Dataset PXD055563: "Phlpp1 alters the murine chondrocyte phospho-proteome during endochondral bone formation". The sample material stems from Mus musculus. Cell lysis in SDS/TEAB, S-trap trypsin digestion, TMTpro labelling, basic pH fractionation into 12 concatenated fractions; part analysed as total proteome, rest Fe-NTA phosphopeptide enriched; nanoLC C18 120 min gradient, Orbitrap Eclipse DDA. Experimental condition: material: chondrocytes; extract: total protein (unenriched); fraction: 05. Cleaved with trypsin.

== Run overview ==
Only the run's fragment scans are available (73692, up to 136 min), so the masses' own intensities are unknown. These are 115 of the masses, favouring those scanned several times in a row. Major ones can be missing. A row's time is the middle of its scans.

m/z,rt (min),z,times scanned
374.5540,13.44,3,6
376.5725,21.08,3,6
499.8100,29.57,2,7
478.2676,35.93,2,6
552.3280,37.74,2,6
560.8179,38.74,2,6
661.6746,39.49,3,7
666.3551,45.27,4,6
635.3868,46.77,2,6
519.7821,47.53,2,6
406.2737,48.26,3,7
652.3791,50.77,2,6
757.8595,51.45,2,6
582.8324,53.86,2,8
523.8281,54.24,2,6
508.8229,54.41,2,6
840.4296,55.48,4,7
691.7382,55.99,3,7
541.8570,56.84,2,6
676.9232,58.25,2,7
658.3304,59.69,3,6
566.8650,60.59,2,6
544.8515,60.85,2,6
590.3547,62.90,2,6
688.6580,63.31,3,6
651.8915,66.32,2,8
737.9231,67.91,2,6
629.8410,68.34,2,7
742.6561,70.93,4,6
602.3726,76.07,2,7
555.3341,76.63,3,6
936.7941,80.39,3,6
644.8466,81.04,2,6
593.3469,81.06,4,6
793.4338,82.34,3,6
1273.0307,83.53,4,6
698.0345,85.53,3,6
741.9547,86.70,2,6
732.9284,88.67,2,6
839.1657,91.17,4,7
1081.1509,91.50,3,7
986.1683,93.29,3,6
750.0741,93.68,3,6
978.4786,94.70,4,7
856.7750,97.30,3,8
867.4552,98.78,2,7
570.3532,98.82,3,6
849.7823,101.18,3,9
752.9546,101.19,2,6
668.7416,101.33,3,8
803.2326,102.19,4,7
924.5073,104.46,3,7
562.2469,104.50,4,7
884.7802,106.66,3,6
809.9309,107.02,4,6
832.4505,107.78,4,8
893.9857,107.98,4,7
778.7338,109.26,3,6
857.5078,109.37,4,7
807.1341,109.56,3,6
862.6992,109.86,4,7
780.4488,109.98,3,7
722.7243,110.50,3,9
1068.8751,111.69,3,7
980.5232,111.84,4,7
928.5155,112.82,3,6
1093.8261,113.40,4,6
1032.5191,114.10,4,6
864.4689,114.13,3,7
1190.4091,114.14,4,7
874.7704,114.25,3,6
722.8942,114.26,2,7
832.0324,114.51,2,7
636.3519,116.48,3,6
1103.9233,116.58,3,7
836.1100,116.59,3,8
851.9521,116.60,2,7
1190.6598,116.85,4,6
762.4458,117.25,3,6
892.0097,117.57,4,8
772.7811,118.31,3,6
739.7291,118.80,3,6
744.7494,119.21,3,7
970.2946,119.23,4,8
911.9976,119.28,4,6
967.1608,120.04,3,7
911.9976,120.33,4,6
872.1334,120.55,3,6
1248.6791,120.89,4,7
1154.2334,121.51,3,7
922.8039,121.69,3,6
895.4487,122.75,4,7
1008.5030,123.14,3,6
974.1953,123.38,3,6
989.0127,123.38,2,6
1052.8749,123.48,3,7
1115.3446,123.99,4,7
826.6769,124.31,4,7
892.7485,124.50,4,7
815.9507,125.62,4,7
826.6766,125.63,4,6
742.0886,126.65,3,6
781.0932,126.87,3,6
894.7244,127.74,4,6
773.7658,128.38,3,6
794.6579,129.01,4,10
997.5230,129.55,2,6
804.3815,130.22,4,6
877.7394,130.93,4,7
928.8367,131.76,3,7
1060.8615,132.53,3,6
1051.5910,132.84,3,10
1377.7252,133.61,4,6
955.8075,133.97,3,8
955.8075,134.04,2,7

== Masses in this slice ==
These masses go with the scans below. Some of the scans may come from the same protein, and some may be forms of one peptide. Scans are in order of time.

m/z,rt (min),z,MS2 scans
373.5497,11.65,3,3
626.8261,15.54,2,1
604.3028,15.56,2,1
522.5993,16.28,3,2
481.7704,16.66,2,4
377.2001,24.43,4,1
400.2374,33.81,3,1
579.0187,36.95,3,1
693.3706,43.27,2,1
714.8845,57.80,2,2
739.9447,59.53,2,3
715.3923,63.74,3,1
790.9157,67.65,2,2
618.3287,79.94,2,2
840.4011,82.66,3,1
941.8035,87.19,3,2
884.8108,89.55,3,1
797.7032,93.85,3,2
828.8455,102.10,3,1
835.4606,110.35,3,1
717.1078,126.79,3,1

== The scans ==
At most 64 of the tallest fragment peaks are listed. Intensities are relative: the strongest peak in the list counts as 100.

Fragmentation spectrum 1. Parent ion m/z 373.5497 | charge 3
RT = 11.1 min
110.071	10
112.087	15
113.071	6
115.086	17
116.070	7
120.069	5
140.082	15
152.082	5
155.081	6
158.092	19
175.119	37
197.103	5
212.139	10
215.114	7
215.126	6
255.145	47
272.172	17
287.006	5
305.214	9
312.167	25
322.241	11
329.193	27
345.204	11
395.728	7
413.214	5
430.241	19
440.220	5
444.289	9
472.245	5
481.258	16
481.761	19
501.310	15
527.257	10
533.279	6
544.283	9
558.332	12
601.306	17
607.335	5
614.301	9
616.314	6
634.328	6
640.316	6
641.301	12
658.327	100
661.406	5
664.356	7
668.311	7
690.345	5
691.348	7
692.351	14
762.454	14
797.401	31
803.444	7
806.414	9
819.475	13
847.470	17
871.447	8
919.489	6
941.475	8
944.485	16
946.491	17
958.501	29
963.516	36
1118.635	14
Peak identities:
ion	m/z
Imm-R-NH3	112.087
int(GP)	155.081
y1-NH3	158.092
y1	175.119
y2-NH3	255.145
y2	272.172
cleaved tag	305.214
y3-NH3	312.167
y3	329.193
b4^2	345.204
b5^2	395.728
y4-NH3	413.214
y4	430.241
b2-NH3	501.310
y5-NH3	527.257
y5	544.283
b3-NH3	558.332
y6	601.306
y7-H2O	640.316
y7-NH3	641.301
y7	658.327
a6	819.475
b6	847.470
precursor	1118.635
Rank 1: (+304.21)-RGGNTGPR (very high)
Protein: Zinc transporter SLC39A7 (Slc39a7, Q31125)

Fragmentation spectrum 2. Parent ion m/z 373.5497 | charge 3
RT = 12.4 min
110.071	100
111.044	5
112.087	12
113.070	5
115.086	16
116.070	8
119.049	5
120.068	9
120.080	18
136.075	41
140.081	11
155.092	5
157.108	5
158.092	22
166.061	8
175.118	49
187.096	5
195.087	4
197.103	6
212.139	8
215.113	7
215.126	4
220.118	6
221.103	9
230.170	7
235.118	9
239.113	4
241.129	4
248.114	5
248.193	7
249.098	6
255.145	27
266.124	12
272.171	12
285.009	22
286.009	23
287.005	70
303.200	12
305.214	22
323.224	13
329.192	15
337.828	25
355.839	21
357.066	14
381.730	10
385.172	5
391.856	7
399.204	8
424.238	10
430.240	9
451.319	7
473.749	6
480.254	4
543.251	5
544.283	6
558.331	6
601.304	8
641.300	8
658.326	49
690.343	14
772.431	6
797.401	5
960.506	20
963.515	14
The same precursor as scan 1. Recurring here: that scan's y1, y2, y3, y4, y5, y6 and y7.
Peak identities:
ion	m/z
Imm-R-NH3	112.087
y1-H2O	157.108
y1-NH3	158.092
y1	175.118
y2-NH3	255.145
y2	272.171
cleaved tag	305.214
y3	329.192
b6^2	424.238
y4	430.240
y5	544.283
b3-NH3	558.331
y6	601.304
y7-NH3	641.300
y7	658.326
b5-H2O	772.431
Rank 1: (+304.21)-RGGNTGPR (very high)
Protein: Zinc transporter SLC39A7 (Slc39a7, Q31125)

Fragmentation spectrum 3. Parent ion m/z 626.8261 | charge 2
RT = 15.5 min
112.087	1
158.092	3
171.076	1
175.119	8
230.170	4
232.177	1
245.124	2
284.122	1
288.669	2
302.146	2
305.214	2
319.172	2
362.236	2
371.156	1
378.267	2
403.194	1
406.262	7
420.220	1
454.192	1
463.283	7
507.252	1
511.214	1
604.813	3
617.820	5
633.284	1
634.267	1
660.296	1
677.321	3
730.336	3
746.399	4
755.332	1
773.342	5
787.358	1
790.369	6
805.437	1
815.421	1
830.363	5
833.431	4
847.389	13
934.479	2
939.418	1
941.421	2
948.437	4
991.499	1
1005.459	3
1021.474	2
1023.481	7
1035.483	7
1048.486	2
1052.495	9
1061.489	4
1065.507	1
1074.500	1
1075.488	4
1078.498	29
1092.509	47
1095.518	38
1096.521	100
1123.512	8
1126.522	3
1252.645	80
Peak identities:
ion	m/z
Imm-R-NH3	112.087
y1-NH3	158.092
y1	175.119
y2-NH3	245.124
y3-NH3	302.146
cleaved tag	305.214
y3	319.172
precursor-H2O^2	617.820
y7-NH3	660.296
y7	677.321
b6	805.437
b7	934.479
b8	991.499
precursor	1252.645
Rank 1: (+304.21)-AEAATGEGSR (moderate)
Protein: Uncharacterized protein C15orf39 homolog (Q3TEI4), if the peptide is right

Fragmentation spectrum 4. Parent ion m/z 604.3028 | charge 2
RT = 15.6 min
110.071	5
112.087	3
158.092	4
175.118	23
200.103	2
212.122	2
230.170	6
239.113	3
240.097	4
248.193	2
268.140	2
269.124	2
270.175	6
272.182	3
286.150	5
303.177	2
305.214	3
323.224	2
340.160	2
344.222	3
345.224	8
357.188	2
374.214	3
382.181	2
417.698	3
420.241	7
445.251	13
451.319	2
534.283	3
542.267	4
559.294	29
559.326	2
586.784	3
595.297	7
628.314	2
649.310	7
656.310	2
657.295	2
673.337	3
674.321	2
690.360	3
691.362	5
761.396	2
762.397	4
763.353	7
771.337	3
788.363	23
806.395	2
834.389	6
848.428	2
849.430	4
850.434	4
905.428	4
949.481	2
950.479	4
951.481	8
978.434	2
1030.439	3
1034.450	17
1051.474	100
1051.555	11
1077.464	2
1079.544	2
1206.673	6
Peak identities:
ion	m/z
Imm-R-NH3	112.087
y1-NH3	158.092
y1	175.118
y2-NH3	286.150
y2	303.177
cleaved tag	305.214
y3-NH3	357.188
y3	374.214
b1	420.241
y4	445.251
b2	534.283
y5-NH3	542.267
y5	559.294
precursor-H2O^2	595.297
b3	649.310
y6-NH3	657.295
y6	674.321
b4	763.353
y7-NH3	771.337
y7	788.363
a5	806.395
b5	834.389
b6	905.428
Rank 1: (+304.21)-DNN(+0.98)NAAQR (very high)
Protein: Zinc finger FYVE domain-containing protein 1 (Zfyve1, Q810J8)

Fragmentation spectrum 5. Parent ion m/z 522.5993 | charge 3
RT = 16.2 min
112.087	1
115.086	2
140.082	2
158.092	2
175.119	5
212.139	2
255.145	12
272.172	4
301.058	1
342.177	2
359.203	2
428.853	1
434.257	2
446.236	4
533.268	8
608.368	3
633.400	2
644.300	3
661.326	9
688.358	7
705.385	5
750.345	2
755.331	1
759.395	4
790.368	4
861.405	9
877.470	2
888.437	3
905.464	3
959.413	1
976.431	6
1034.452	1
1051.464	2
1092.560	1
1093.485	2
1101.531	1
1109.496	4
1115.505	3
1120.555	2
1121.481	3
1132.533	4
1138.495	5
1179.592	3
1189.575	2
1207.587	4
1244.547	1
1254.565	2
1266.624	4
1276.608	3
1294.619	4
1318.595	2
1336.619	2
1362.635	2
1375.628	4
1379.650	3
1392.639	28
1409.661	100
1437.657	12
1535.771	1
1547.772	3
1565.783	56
Peak identities:
ion	m/z
Imm-R-NH3	112.087
y1-NH3	158.092
y1	175.119
y2-NH3	255.145
y2	272.172
y3-NH3	342.177
y3	359.203
b1	434.257
y4	446.236
y5	533.268
y6-NH3	644.300
y6	661.326
b3-NH3	688.358
b3	705.385
b4-NH3	759.395
y7	790.368
y8	861.405
a5	877.470
b5-NH3	888.437
b5	905.464
y9-NH3	959.413
y9	976.431
a7	1092.560
y10-NH3	1115.505
b7	1120.555
y10	1132.533
a8	1179.592
b8-H2O	1189.575
b8	1207.587
a9	1266.624
b9-H2O	1276.608
b9	1294.619
precursor	1565.783
Rank 1: (+304.21)-ERDAEQSSSPR (very high)
Protein: Nuclear factor 1 C-type (Nfic, P70255)

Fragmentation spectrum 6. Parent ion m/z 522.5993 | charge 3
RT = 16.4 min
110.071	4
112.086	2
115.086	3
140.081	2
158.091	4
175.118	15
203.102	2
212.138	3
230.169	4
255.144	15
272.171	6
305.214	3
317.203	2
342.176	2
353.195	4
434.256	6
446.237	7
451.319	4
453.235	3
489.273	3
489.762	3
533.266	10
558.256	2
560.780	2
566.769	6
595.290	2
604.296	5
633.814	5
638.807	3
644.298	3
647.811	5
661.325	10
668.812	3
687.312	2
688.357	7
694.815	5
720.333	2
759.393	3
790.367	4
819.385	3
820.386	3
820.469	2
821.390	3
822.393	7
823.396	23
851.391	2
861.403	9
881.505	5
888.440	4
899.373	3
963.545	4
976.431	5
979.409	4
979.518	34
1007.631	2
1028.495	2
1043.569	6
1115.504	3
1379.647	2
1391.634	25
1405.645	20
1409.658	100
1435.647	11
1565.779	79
Same precursor as scan 5 and at about the same time. Shared peaks include scan 5's y1, y2, y4, y5, y6, y7, y8 and y9.
Peak identities:
ion	m/z
Imm-R-NH3	112.086
y1-NH3	158.091
y1	175.118
y2-NH3	255.144
y2	272.171
cleaved tag	305.214
y3-NH3	342.176
b3^2	353.195
b1	434.256
y4	446.237
b5^2	453.235
y5	533.266
y10-NH3^2	558.256
b7^2	560.780
y10^2	566.769
b8-H2O^2	595.290
b8^2	604.296
b9-H2O^2	638.807
y6-NH3	644.298
b9^2	647.811
y6	661.325
b3-NH3	688.357
b4-NH3	759.393
y7	790.367
y8	861.403
b5-NH3	888.440
y9	976.431
y10-NH3	1115.504
precursor	1565.779
Rank 1: (+304.21)-ERDAEQSSSPR (very high)
Protein: Nuclear factor 1 C-type (Nfic, P70255)

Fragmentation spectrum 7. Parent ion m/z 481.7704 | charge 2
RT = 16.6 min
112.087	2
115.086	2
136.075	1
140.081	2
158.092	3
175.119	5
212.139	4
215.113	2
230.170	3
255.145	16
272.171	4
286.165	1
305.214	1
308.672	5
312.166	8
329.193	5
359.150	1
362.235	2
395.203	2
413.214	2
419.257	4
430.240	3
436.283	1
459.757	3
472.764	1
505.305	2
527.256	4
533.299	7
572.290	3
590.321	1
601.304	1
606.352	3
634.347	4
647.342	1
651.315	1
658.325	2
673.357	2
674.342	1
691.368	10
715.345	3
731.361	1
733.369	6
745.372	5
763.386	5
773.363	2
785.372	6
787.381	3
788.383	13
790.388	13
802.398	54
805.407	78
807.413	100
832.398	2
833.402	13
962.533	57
Compared with scan 1, this peptide measures about 156.10 Da lighter. Shared peaks include scan 1's y1, y2, y3, y4 and y6. Moved by the same mass: scan 1's b6 to 691.368 (b5 here).
Peak identities:
ion	m/z
Imm-R-NH3	112.087
y1-NH3	158.092
y1	175.119
y2-NH3	255.145
y2	272.171
cleaved tag	305.214
y3-NH3	312.166
y3	329.193
b1	362.235
y4-NH3	413.214
b2	419.257
y4	430.240
precursor-H2O^2	472.764
a3	505.305
y5-NH3	527.256
b3	533.299
y6	601.304
a4	606.352
b4	634.347
b5-H2O	673.357
b5-NH3	674.342
b5	691.368
precursor	962.533
Rank 1: (+304.21)-GGNTGPR (very high)
Protein: Zinc transporter SLC39A7 (Slc39a7, Q31125)

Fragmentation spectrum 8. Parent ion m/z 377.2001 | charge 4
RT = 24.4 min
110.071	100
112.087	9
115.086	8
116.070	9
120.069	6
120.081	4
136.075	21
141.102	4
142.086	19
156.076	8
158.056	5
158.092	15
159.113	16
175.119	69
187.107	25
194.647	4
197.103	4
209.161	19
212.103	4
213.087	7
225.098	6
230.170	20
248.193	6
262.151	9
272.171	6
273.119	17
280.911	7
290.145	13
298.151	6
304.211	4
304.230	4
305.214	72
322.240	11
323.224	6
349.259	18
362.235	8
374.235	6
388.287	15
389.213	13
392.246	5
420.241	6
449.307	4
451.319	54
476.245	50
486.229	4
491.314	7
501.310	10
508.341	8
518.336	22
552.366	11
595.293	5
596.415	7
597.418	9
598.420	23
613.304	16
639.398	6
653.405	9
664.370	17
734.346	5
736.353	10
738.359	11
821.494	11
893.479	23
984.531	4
Peak identities:
ion	m/z
Imm-H	110.071
Imm-R-NH3	112.087
Imm-Y	136.075
y1-NH3	158.092
int(SV-CO)	159.113
y1	175.119
int(SV)	187.107
int(HS-CO)	197.103
int(PN(+0.98))	213.087
int(HS)	225.098
y2-NH3	273.119
y2	290.145
y5-H2O^2	298.151
cleaved tag	305.214
b1	362.235
y3	389.213
y4	476.245
b2-NH3	501.310
b2	518.336
y5-H2O	595.293
y5	613.304
a3	653.405
b3-NH3	664.370
b5	893.479
Rank 1: (+304.21)-GRYPN(+0.98)HSVDR (very high)
Protein: Scaffold attachment factor B1 (Safb, D3YXK2)

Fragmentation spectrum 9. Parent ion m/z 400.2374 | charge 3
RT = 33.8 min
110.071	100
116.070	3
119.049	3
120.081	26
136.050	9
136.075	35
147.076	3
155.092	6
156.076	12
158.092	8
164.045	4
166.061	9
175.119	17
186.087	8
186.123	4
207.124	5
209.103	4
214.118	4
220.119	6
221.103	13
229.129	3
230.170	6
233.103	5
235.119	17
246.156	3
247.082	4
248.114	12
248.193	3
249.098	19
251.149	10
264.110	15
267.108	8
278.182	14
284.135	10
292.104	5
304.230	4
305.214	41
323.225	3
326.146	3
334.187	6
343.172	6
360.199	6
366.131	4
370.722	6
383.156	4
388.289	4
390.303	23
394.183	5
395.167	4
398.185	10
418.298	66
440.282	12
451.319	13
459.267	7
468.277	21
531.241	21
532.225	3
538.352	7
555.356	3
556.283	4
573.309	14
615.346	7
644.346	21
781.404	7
Peak identities:
ion	m/z
Imm-H	110.071
y1-NH3	158.092
y1	175.119
int(AN)	186.087
int(NV-CO)	186.123
int(HA)	209.103
int(NV)	214.118
y2-NH3	229.129
y2	246.156
b2^2	278.182
cleaved tag	305.214
y3-NH3	343.172
y3	360.199
b4^2	370.722
a1	390.303
b1	418.298
y4	459.267
b6-H2O^2	468.277
b2	555.356
y5-NH3	556.283
y5	573.309
y6	644.346
y7	781.404
Rank 1: (+304.21)-LHANVNAR (very high)
Protein: Nuclear factor NF-kappa-B p100 subunit (Nfkb2, Q9WTK5)

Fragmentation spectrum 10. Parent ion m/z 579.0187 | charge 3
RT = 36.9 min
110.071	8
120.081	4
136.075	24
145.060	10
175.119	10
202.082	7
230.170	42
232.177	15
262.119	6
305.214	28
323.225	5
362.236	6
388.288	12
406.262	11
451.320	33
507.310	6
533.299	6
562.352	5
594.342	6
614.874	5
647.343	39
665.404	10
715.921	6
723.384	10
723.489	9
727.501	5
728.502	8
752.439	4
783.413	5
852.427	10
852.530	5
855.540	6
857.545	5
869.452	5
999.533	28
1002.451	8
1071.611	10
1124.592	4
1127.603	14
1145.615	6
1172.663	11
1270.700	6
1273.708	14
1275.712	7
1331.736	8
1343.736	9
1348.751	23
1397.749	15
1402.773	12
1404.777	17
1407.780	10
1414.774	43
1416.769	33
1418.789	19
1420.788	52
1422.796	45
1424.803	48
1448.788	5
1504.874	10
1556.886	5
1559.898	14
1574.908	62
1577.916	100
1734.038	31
Peak identities:
ion	m/z
cleaved tag	305.214
b1	406.262
y1	451.320
b2	507.310
y4-H2O^2	562.352
b3	594.342
y5^2	614.874
b4	723.384
b5	852.427
Rank 1: (+304.21)-TTSEEK(+304.21)K(+304.21) (high)
Protein: Methionine aminopeptidase 2 (Metap2, O08663) (or a close relative)

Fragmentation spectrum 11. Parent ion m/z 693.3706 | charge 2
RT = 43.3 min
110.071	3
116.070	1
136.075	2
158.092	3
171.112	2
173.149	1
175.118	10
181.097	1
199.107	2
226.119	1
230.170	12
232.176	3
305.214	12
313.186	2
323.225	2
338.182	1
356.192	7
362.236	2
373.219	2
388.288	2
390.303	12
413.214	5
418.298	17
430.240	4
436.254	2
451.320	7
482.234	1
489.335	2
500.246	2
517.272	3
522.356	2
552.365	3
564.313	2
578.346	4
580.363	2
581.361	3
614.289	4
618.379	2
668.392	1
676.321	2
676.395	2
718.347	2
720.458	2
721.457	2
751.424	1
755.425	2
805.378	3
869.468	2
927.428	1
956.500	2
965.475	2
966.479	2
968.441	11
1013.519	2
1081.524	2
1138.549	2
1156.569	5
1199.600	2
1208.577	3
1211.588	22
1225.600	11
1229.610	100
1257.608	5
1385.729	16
Peak identities:
ion	m/z
Imm-Y	136.075
y1-NH3	158.092
y1	175.118
cleaved tag	305.214
y3-NH3	356.192
y3	373.219
a1	390.303
y4-NH3	413.214
b1	418.298
y4	430.240
y5-NH3	500.246
y5	517.272
b2	581.361
y6-NH3	614.289
b3	668.392
y7	718.347
b4	755.425
y8	805.378
b5	869.468
b6	956.500
y9	968.441
b7	1013.519
precursor	1385.729
Rank 1: (+304.21)-IYSSNSGPTR (very high)
Protein: Phosphatidylinositol 3,4,5-trisphosphate 3-phosphatase and dual-specificity protein phosphatase PTEN (Pten, A0A024QYR9)

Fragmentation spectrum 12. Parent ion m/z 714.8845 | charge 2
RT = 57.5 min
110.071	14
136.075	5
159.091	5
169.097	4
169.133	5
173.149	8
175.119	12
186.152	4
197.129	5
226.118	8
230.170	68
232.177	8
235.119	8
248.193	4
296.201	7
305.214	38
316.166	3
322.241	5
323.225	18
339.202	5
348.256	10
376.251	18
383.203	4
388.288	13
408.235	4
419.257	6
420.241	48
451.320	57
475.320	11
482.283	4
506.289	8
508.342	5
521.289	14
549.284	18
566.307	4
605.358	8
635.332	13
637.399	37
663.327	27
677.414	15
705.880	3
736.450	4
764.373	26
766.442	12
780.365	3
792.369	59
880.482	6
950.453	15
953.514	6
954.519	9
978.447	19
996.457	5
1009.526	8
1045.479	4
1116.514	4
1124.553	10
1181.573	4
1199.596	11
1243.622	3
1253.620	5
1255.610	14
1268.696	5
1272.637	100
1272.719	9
Peak identities:
ion	m/z
Imm-W	159.091
cleaved tag	305.214
b1	420.241
y1	451.320
a2	521.289
b2	549.284
y2	637.399
precursor-H2O^2	705.880
a5	764.373
b5	792.369
y5	880.482
a6	950.453
b6	978.447
y6	1009.526
Rank 1: (+304.21)-DEEGGWK(+304.21) (high)
Protein: Geminin coiled-coil domain-containing protein 1 (Gmnc, Q3URY2)

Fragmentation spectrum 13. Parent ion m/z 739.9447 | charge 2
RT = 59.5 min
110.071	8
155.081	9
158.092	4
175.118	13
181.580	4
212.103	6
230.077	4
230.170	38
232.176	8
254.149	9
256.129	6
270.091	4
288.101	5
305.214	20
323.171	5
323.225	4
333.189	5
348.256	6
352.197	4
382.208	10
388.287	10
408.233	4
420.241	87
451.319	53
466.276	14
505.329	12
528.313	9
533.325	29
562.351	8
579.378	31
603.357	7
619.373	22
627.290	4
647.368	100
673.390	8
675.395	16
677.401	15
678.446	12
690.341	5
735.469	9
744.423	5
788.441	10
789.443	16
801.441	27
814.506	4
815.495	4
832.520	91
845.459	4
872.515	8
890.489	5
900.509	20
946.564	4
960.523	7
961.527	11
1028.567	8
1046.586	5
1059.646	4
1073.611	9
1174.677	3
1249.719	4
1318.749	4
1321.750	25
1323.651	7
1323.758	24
Peak identities:
ion	m/z
int(PG)	155.081
int(NP)	212.103
int(PGV)	254.149
cleaved tag	305.214
int(LNPG)	382.208
b1	420.241
y1	451.319
a2	505.329
b2	533.325
y2-NH3	562.351
y2	579.378
a3	619.373
b3	647.368
y3	678.446
y4	735.469
b4	744.423
b5	801.441
y5-NH3	815.495
y5	832.520
a6	872.515
b6	900.509
y6	946.564
b7	1028.567
y7	1059.646
Rank 1: (+304.21)-DLNPGVQK(+304.21) (very high)
Protein: LIM and cysteine-rich domains protein 1 (Lmcd1, Q8VEE1)

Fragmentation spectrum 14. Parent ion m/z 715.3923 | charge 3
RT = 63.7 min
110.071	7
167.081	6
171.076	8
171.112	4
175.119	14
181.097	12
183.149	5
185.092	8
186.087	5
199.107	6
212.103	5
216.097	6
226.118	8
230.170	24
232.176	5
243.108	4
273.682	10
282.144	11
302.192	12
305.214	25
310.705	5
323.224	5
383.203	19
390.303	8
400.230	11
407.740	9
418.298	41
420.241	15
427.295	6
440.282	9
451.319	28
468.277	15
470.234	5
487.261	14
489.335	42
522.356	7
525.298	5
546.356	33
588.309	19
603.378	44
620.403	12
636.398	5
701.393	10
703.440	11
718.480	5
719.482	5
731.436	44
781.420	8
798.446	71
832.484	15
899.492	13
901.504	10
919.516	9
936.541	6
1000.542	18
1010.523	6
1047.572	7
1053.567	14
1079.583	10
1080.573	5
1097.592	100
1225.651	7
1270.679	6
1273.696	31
Peak identities:
ion	m/z
int(SP-H2O)	167.081
int(PT-CO)	171.112
y1	175.119
int(PT-H2O)	181.097
int(SP)	185.092
int(GQ)	186.087
int(PT)	199.107
int(SQ)	216.097
int(QP)	226.118
int(GGQ)	243.108
cleaved tag	305.214
y3-NH3	383.203
a1	390.303
y3	400.230
b1	418.298
y4-NH3	470.234
y4	487.261
b2	489.335
b3	546.356
y5	588.309
b4	603.378
y6	701.393
a5	703.440
b5	731.436
y7-NH3	781.420
y7	798.446
b6	832.484
y8	899.492
b7-H2O	901.504
b7	919.516
y9	1000.542
b8	1047.572
y10-H2O	1079.583
y10-NH3	1080.573
y10	1097.592
y11	1225.651
Rank 1: (+304.21)-LAGGQTSQPTTPLTSPQR (very high)
Protein: Ubiquitin conjugation factor E4 B (Ube4b, Q9ES00)

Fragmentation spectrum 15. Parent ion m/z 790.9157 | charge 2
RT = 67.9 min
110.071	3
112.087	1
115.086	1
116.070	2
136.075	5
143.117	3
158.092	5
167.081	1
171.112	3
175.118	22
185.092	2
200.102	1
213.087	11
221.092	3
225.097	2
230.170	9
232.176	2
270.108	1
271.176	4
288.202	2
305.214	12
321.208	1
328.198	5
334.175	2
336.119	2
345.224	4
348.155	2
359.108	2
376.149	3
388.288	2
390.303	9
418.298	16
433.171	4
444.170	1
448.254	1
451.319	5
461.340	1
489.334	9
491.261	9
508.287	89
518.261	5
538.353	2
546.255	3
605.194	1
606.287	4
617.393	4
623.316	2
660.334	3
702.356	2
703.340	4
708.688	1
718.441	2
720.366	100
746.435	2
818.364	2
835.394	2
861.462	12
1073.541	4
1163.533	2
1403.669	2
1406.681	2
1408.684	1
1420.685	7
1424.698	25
Peak identities:
ion	m/z
Imm-R-NH3	112.087
Imm-Y	136.075
int(GL-CO)	143.117
y1-NH3	158.092
int(GL)	171.112
y1	175.118
int(DP-CO)	185.092
int(AQ)	200.102
int(DP)	213.087
int(YG)	221.092
y2-NH3	271.176
y2	288.202
cleaved tag	305.214
y3-NH3	328.198
int(YGL)	334.175
int(DYG)	336.119
y3	345.224
int(PDY)	376.149
a1	390.303
b1	418.298
int(PDYG)	433.171
int(AQED)	444.170
a2	461.340
b2	489.334
y4-NH3	491.261
y4	508.287
int(PDYGL)	546.255
y5-NH3	606.287
b3	617.393
y5	623.316
y6-H2O	702.356
y6-NH3	703.340
a4	718.441
y6	720.366
b4	746.435
y7-NH3	818.364
y7	835.394
b5	861.462
b7	1073.541
y10	1163.533
Rank 1: (+304.21)-LAQEDPDYGLR (very high)
Protein: Catalase (Cat, P24270)

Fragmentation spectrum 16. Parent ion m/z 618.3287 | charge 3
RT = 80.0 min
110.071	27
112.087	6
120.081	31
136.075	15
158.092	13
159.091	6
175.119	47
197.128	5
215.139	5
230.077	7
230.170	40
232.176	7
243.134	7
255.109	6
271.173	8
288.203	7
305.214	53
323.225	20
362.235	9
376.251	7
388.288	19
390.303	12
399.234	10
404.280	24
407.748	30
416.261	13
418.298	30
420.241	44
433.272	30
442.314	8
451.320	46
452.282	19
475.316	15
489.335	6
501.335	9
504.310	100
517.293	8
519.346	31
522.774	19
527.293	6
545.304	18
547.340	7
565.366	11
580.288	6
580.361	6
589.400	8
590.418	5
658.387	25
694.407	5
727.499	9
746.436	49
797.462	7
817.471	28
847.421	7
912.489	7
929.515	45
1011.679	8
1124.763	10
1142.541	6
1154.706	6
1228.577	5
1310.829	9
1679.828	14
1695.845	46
Peak identities:
ion	m/z
Imm-R-NH3	112.087
Imm-F	120.081
y1-NH3	158.092
y1	175.119
y2-NH3	271.173
y2	288.203
cleaved tag	305.214
y3-NH3	399.234
y6^2	407.748
y3	416.261
b1	452.282
y8^2	522.774
y4-H2O	527.293
y4	545.304
b2	565.366
y9^2	580.288
y5	658.387
b3	694.407
y6-NH3	797.462
y7-NH3	912.489
y7	929.515
y9-NH3	1142.541
Rank 1: (+304.21)-FLEDDDRLEQIR (very high)
Protein: Tryptophan--tRNA ligase, cytoplasmic (Wars1, P32921)

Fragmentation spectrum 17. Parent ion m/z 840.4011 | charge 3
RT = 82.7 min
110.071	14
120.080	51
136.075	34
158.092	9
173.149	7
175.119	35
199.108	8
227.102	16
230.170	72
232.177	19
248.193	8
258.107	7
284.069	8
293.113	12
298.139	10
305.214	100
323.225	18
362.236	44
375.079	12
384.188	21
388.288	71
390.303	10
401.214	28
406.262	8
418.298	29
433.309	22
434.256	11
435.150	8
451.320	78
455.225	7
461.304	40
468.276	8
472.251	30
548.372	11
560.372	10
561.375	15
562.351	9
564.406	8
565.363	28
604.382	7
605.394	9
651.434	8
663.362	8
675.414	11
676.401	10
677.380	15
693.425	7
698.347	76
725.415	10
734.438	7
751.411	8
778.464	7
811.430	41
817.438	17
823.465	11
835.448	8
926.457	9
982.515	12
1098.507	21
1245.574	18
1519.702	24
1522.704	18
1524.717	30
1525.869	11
Peak identities:
ion	m/z
Imm-F	120.080
Imm-Y	136.075
y1-NH3	158.092
y1	175.119
int(PEA)	298.139
cleaved tag	305.214
y3-NH3	384.188
y3	401.214
b1	433.309
int(FGDD)	435.150
y4-NH3	455.225
y4	472.251
b2	562.351
b3	677.380
y6	698.347
y7	811.430
b5-H2O	817.438
b5	835.448
y8	926.457
b6	982.515
y10	1098.507
y11	1245.574
Rank 1: (+304.21)-KEDGTFYEFGDDIPEAPER (high); K(+304.21)EDGTFYEFGDDIPEAPER (very low)
The doubt is over which residue is modified.
Protein: Asparagine--tRNA ligase, cytoplasmic (Nars1, Q8BP47)

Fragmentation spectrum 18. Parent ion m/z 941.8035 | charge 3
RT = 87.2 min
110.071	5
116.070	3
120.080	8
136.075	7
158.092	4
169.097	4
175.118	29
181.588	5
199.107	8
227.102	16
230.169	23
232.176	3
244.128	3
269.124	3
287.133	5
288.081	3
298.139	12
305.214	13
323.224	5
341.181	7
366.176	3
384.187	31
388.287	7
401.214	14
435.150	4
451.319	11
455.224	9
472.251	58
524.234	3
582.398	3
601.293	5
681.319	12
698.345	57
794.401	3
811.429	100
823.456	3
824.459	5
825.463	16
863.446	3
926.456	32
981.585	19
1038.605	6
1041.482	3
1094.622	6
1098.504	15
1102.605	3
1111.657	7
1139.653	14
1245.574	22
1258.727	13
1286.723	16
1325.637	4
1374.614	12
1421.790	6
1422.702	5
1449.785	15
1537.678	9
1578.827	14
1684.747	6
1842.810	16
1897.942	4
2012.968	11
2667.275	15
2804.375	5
Relative to scan 17, the neutral mass is about 304.21 Da heavier. Shared peaks include that scan's y1, y3, y4, y6, y7, y8, y10 and y11. Shifted by that mass: scan 17's b3 to 981.585, b5 to 1139.653, b6 to 1286.723.
Peak identities:
ion	m/z
Imm-F	120.080
Imm-Y	136.075
y1-NH3	158.092
int(AP)	169.097
y1	175.118
int(PE-CO)	199.107
int(PE)	227.102
y2-NH3	287.133
int(GDD)	288.081
int(PEA)	298.139
cleaved tag	305.214
y3-NH3	384.187
y3	401.214
int(FGDD)	435.150
y4-NH3	455.224
y4	472.251
int(PEAPE)	524.234
y5	601.293
y6-NH3	681.319
y6	698.345
y7-NH3	794.401
y7	811.429
b9^2	863.446
y8	926.456
b3	981.585
b4	1038.605
y9	1041.482
y10	1098.504
a5	1111.657
b5	1139.653
y11	1245.574
a6	1258.727
b6	1286.723
y12	1374.614
a7	1421.790
b7	1449.785
y13	1537.678
b8	1578.827
y14	1684.747
y16	1842.810
b11	1897.942
b12	2012.968
Rank 1: (+304.21)-K(+304.21)EDGTFYEFGDDIPEAPER (very high)
Protein: Asparagine--tRNA ligase, cytoplasmic (Nars1, Q8BP47)

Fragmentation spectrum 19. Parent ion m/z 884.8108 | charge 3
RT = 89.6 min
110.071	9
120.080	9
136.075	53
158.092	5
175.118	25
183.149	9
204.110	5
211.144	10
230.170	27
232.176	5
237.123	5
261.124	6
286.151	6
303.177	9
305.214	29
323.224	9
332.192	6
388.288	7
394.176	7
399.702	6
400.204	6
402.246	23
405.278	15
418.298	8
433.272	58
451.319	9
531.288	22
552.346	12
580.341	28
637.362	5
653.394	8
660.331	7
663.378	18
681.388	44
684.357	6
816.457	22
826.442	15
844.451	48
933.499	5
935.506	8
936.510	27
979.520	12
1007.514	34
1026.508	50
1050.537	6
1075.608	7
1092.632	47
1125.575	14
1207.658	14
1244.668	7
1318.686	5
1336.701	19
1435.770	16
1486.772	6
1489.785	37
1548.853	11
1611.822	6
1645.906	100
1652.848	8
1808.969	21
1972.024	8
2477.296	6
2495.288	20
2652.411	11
Peak identities:
ion	m/z
Imm-F	120.080
Imm-Y	136.075
y1-NH3	158.092
y1	175.118
int(PL-CO)	183.149
int(PL)	211.144
int(YP)	261.124
y2-NH3	286.151
y2	303.177
cleaved tag	305.214
y3	402.246
a1	405.278
b1	433.272
y4	531.288
a2	552.346
b2	580.341
a3	653.394
y5	660.331
b3-H2O	663.378
b3	681.388
a4	816.457
b4-H2O	826.442
b4	844.451
a5	979.520
b5	1007.514
y6-NH3	1075.608
y6	1092.632
y7	1207.658
y8-H2O	1318.686
y8	1336.701
y9	1435.770
y10	1548.853
y11	1645.906
y12	1808.969
y13	1972.024
precursor	2652.411
Rank 1: (+304.21)-QFTYYPLVEDK(+304.21)EEVQR (very high)
Protein: Nuclear factor NF-kappa-B p100 subunit (Nfkb2, Q9WTK5)

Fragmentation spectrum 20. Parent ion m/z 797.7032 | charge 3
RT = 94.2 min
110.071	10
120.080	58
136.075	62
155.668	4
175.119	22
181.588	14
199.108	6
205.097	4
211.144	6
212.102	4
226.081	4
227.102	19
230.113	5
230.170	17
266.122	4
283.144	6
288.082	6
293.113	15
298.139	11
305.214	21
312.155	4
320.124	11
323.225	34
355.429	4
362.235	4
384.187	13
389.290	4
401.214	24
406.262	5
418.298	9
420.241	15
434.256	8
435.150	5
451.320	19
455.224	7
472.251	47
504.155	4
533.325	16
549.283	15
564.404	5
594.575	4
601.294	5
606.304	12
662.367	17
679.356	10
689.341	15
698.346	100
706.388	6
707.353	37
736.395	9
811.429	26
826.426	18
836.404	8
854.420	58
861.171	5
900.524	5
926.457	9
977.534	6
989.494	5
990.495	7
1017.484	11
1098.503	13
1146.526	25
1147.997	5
Relative to scan 17, the neutral mass is about 128.09 Da lighter. Shared peaks include scan 17's y1, y3, y4, y6, y7, y8 and y10. Shifted by that mass: scan 17's b2 to 434.256 (b1 here), b3 to 549.283 (b2 here), b5 to 707.353 (b4 here), b6 to 854.420 (b5 here).
Peak identities:
ion	m/z
Imm-F	120.080
Imm-Y	136.075
y1	175.119
int(PE-CO)	199.108
int(FG)	205.097
int(IP)	211.144
int(PE)	227.102
int(GDD)	288.082
int(YE)	293.113
int(PEA)	298.139
cleaved tag	305.214
int(FGD)	320.124
y3-NH3	384.187
y3	401.214
a1	406.262
b1	434.256
int(FGDD)	435.150
y4-NH3	455.224
y4	472.251
b2	549.283
y5	601.294
b3	606.304
a4	679.356
b4-H2O	689.341
y6	698.346
b4	707.353
y7	811.429
a5	826.426
b5-H2O	836.404
b5	854.420
y8	926.457
a6	989.494
b6	1017.484
y10	1098.503
b7	1146.526
Rank 1: (+304.21)-EDGTFYEFGDDIPEAPER (very high)
Protein: Asparagine--tRNA ligase, cytoplasmic (Nars1, Q8BP47)

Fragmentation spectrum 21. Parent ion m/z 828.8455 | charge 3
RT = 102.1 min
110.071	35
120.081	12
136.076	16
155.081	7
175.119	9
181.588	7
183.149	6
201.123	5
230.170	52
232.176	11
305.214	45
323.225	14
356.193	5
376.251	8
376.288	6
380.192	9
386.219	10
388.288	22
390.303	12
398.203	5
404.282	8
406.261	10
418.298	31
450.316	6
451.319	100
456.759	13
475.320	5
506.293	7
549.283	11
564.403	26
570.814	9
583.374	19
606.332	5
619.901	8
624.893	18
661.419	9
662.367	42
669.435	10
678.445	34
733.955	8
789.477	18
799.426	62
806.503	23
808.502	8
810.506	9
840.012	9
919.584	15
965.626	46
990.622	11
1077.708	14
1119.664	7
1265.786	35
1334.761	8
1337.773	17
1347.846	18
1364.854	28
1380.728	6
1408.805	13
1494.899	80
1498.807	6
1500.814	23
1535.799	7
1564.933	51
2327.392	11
Peak identities:
ion	m/z
cleaved tag	305.214
int(LQN)	356.193
a1	390.303
b1	418.298
y1	451.319
y2	564.403
b5^2	583.374
b6-H2O^2	624.893
y3-NH3	661.419
y3	678.445
y4-NH3	789.477
y4	806.503
b10^2	840.012
y5	919.584
b3	965.626
y6	990.622
y7	1119.664
b7-H2O	1347.846
b8	1494.899
Rank 1: (+304.21)-IK(+304.21)DLSTVEALQNLK(+304.21) (very high)
Protein: Acidic leucine-rich nuclear phosphoprotein 32 family member E (Anp32e, P97822)

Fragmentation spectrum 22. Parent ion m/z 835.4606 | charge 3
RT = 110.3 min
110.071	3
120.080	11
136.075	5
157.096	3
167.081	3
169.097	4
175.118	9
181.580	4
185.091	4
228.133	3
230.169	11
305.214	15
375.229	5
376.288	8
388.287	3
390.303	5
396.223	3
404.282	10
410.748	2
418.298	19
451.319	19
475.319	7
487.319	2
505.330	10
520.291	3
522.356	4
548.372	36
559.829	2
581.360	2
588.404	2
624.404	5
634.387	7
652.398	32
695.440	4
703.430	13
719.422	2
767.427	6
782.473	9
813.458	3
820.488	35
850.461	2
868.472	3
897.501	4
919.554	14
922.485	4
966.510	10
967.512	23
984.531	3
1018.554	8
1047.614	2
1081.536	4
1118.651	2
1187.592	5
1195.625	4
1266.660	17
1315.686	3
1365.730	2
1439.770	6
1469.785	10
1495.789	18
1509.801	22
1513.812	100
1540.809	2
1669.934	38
Peak identities:
ion	m/z
Imm-F	120.080
int(PS-CO)	157.096
int(PS-H2O)	167.081
int(PA)	169.097
int(PS)	185.091
int(VQ)	228.133
cleaved tag	305.214
a1	390.303
int(PAVQ)	396.223
b1	418.298
y1	451.319
b2-H2O	487.319
b2	505.330
y2	548.372
a3	624.404
b3-H2O	634.387
b3	652.398
y3	695.440
y4	782.473
b5	820.488
y5	897.501
b6	919.554
y6-NH3	967.512
y6	984.531
b7	1047.614
b8	1118.651
y9	1315.686
Rank 1: (+304.21)-ISFPAVQAAPSFSN(+0.98)SFPK(+304.21) (very high)
Protein: Tryptophan--tRNA ligase, cytoplasmic (Wars1, P32921)

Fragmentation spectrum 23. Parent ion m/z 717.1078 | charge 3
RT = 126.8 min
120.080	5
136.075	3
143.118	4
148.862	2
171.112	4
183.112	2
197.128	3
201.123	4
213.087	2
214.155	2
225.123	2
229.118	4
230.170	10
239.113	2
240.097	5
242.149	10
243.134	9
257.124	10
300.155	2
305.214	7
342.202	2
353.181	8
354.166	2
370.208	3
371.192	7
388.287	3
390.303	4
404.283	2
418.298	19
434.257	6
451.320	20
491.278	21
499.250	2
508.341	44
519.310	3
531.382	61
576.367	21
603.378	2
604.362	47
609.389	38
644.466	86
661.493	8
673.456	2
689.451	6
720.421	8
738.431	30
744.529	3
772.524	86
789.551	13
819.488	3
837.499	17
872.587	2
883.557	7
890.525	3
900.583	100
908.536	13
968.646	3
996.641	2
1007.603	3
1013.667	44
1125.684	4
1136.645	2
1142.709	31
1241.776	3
Peak identities:
ion	m/z
int(VA-CO)	143.118
int(VA)	171.112
int(EV-CO)	201.123
int(LQ-CO)	214.155
int(LE-H2O)	225.123
int(EV)	229.118
int(LQ)	242.149
int(LE)	243.134
int(QQ)	257.124
int(EVA)	300.155
cleaved tag	305.214
int(LEV)	342.202
int(QLE-H2O)	353.181
int(LQQ)	370.208
int(QLE)	371.192
a1	390.303
b1	418.298
y1	451.320
int(QQLE)	499.250
y2	508.341
b2	531.382
y3	609.389
b3	644.466
y4-H2O	720.421
y4	738.431
a4	744.529
b4	772.524
y5-H2O	819.488
y5	837.499
a5	872.587
b5-NH3	883.557
y6-H2O	890.525
b5	900.583
y6	908.536
b6-NH3	996.641
y7	1007.603
b6	1013.667
b7-NH3	1125.684
y8	1136.645
b7	1142.709
b8	1241.776
Rank 1: (+304.21)-LLLQQLEVAVETGK(+304.21) (very high)
Protein: N-alpha-acetyltransferase 25, NatB auxiliary subunit (Naa25, Q8BWZ3)

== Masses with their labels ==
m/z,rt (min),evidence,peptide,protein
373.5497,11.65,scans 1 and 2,(+304.21)-RGGNTGPR,Slc39a7
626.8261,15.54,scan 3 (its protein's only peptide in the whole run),(+304.21)-AEAATGEGSR (uncertain),"Uncharacterized protein C15orf39 homolog (Q3TEI4), if the peptide is right (rests on one peptide)"
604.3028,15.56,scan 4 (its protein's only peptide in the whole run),(+304.21)-DNN(+0.98)NAAQR,Zfyve1 (rests on one peptide)
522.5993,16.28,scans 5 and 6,(+304.21)-ERDAEQSSSPR,Nfic
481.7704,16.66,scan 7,(+304.21)-GGNTGPR,Slc39a7
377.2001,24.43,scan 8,(+304.21)-GRYPN(+0.98)HSVDR,Safb
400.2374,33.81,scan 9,(+304.21)-LHANVNAR,Nfkb2
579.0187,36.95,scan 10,(+304.21)-TTSEEK(+304.21)K(+304.21),Metap2 (or a close relative)
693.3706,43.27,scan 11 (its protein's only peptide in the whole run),(+304.21)-IYSSNSGPTR,Pten (rests on one peptide)
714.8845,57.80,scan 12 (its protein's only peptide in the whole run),(+304.21)-DEEGGWK(+304.21),Gmnc (rests on one peptide)
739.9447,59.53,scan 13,(+304.21)-DLNPGVQK(+304.21),Lmcd1
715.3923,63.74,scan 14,(+304.21)-LAGGQTSQPTTPLTSPQR,Ube4b
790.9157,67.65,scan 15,(+304.21)-LAQEDPDYGLR,Cat
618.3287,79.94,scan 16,(+304.21)-FLEDDDRLEQIR,Wars1
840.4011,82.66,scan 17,(+304.21)-KEDGTFYEFGDDIPEAPER (site uncertain),Nars1
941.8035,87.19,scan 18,(+304.21)-K(+304.21)EDGTFYEFGDDIPEAPER,Nars1
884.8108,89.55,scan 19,(+304.21)-QFTYYPLVEDK(+304.21)EEVQR,Nfkb2
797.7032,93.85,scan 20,(+304.21)-EDGTFYEFGDDIPEAPER,Nars1
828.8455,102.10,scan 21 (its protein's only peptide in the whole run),(+304.21)-IK(+304.21)DLSTVEALQNLK(+304.21),Anp32e (rests on one peptide)
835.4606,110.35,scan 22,(+304.21)-ISFPAVQAAPSFSN(+0.98)SFPK(+304.21),Wars1
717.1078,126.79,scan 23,(+304.21)-LLLQQLEVAVETGK(+304.21),Naa25

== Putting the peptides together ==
- Scans 1, 2 and 7: 2 peptides of Zinc transporter SLC39A7 (Slc39a7, Q31125). These scans cover residues 297-304 of its 476 residues.
- Scans 9 and 19: 2 peptides of Nuclear factor NF-kappa-B p100 subunit (Nfkb2, Q9WTK5). These scans cover residues 322-337 and 657-664 of its 899 residues.
- Scans 16 and 22: 2 peptides of Tryptophan--tRNA ligase, cytoplasmic (Wars1, P32921). These scans cover residues 282-299 and 410-421 of its 481 residues.
- Scans 17, 18 and 20: 2 peptides of Asparagine--tRNA ligase, cytoplasmic (Nars1, Q8BP47). These scans cover residues 418-436 of its 559 residues.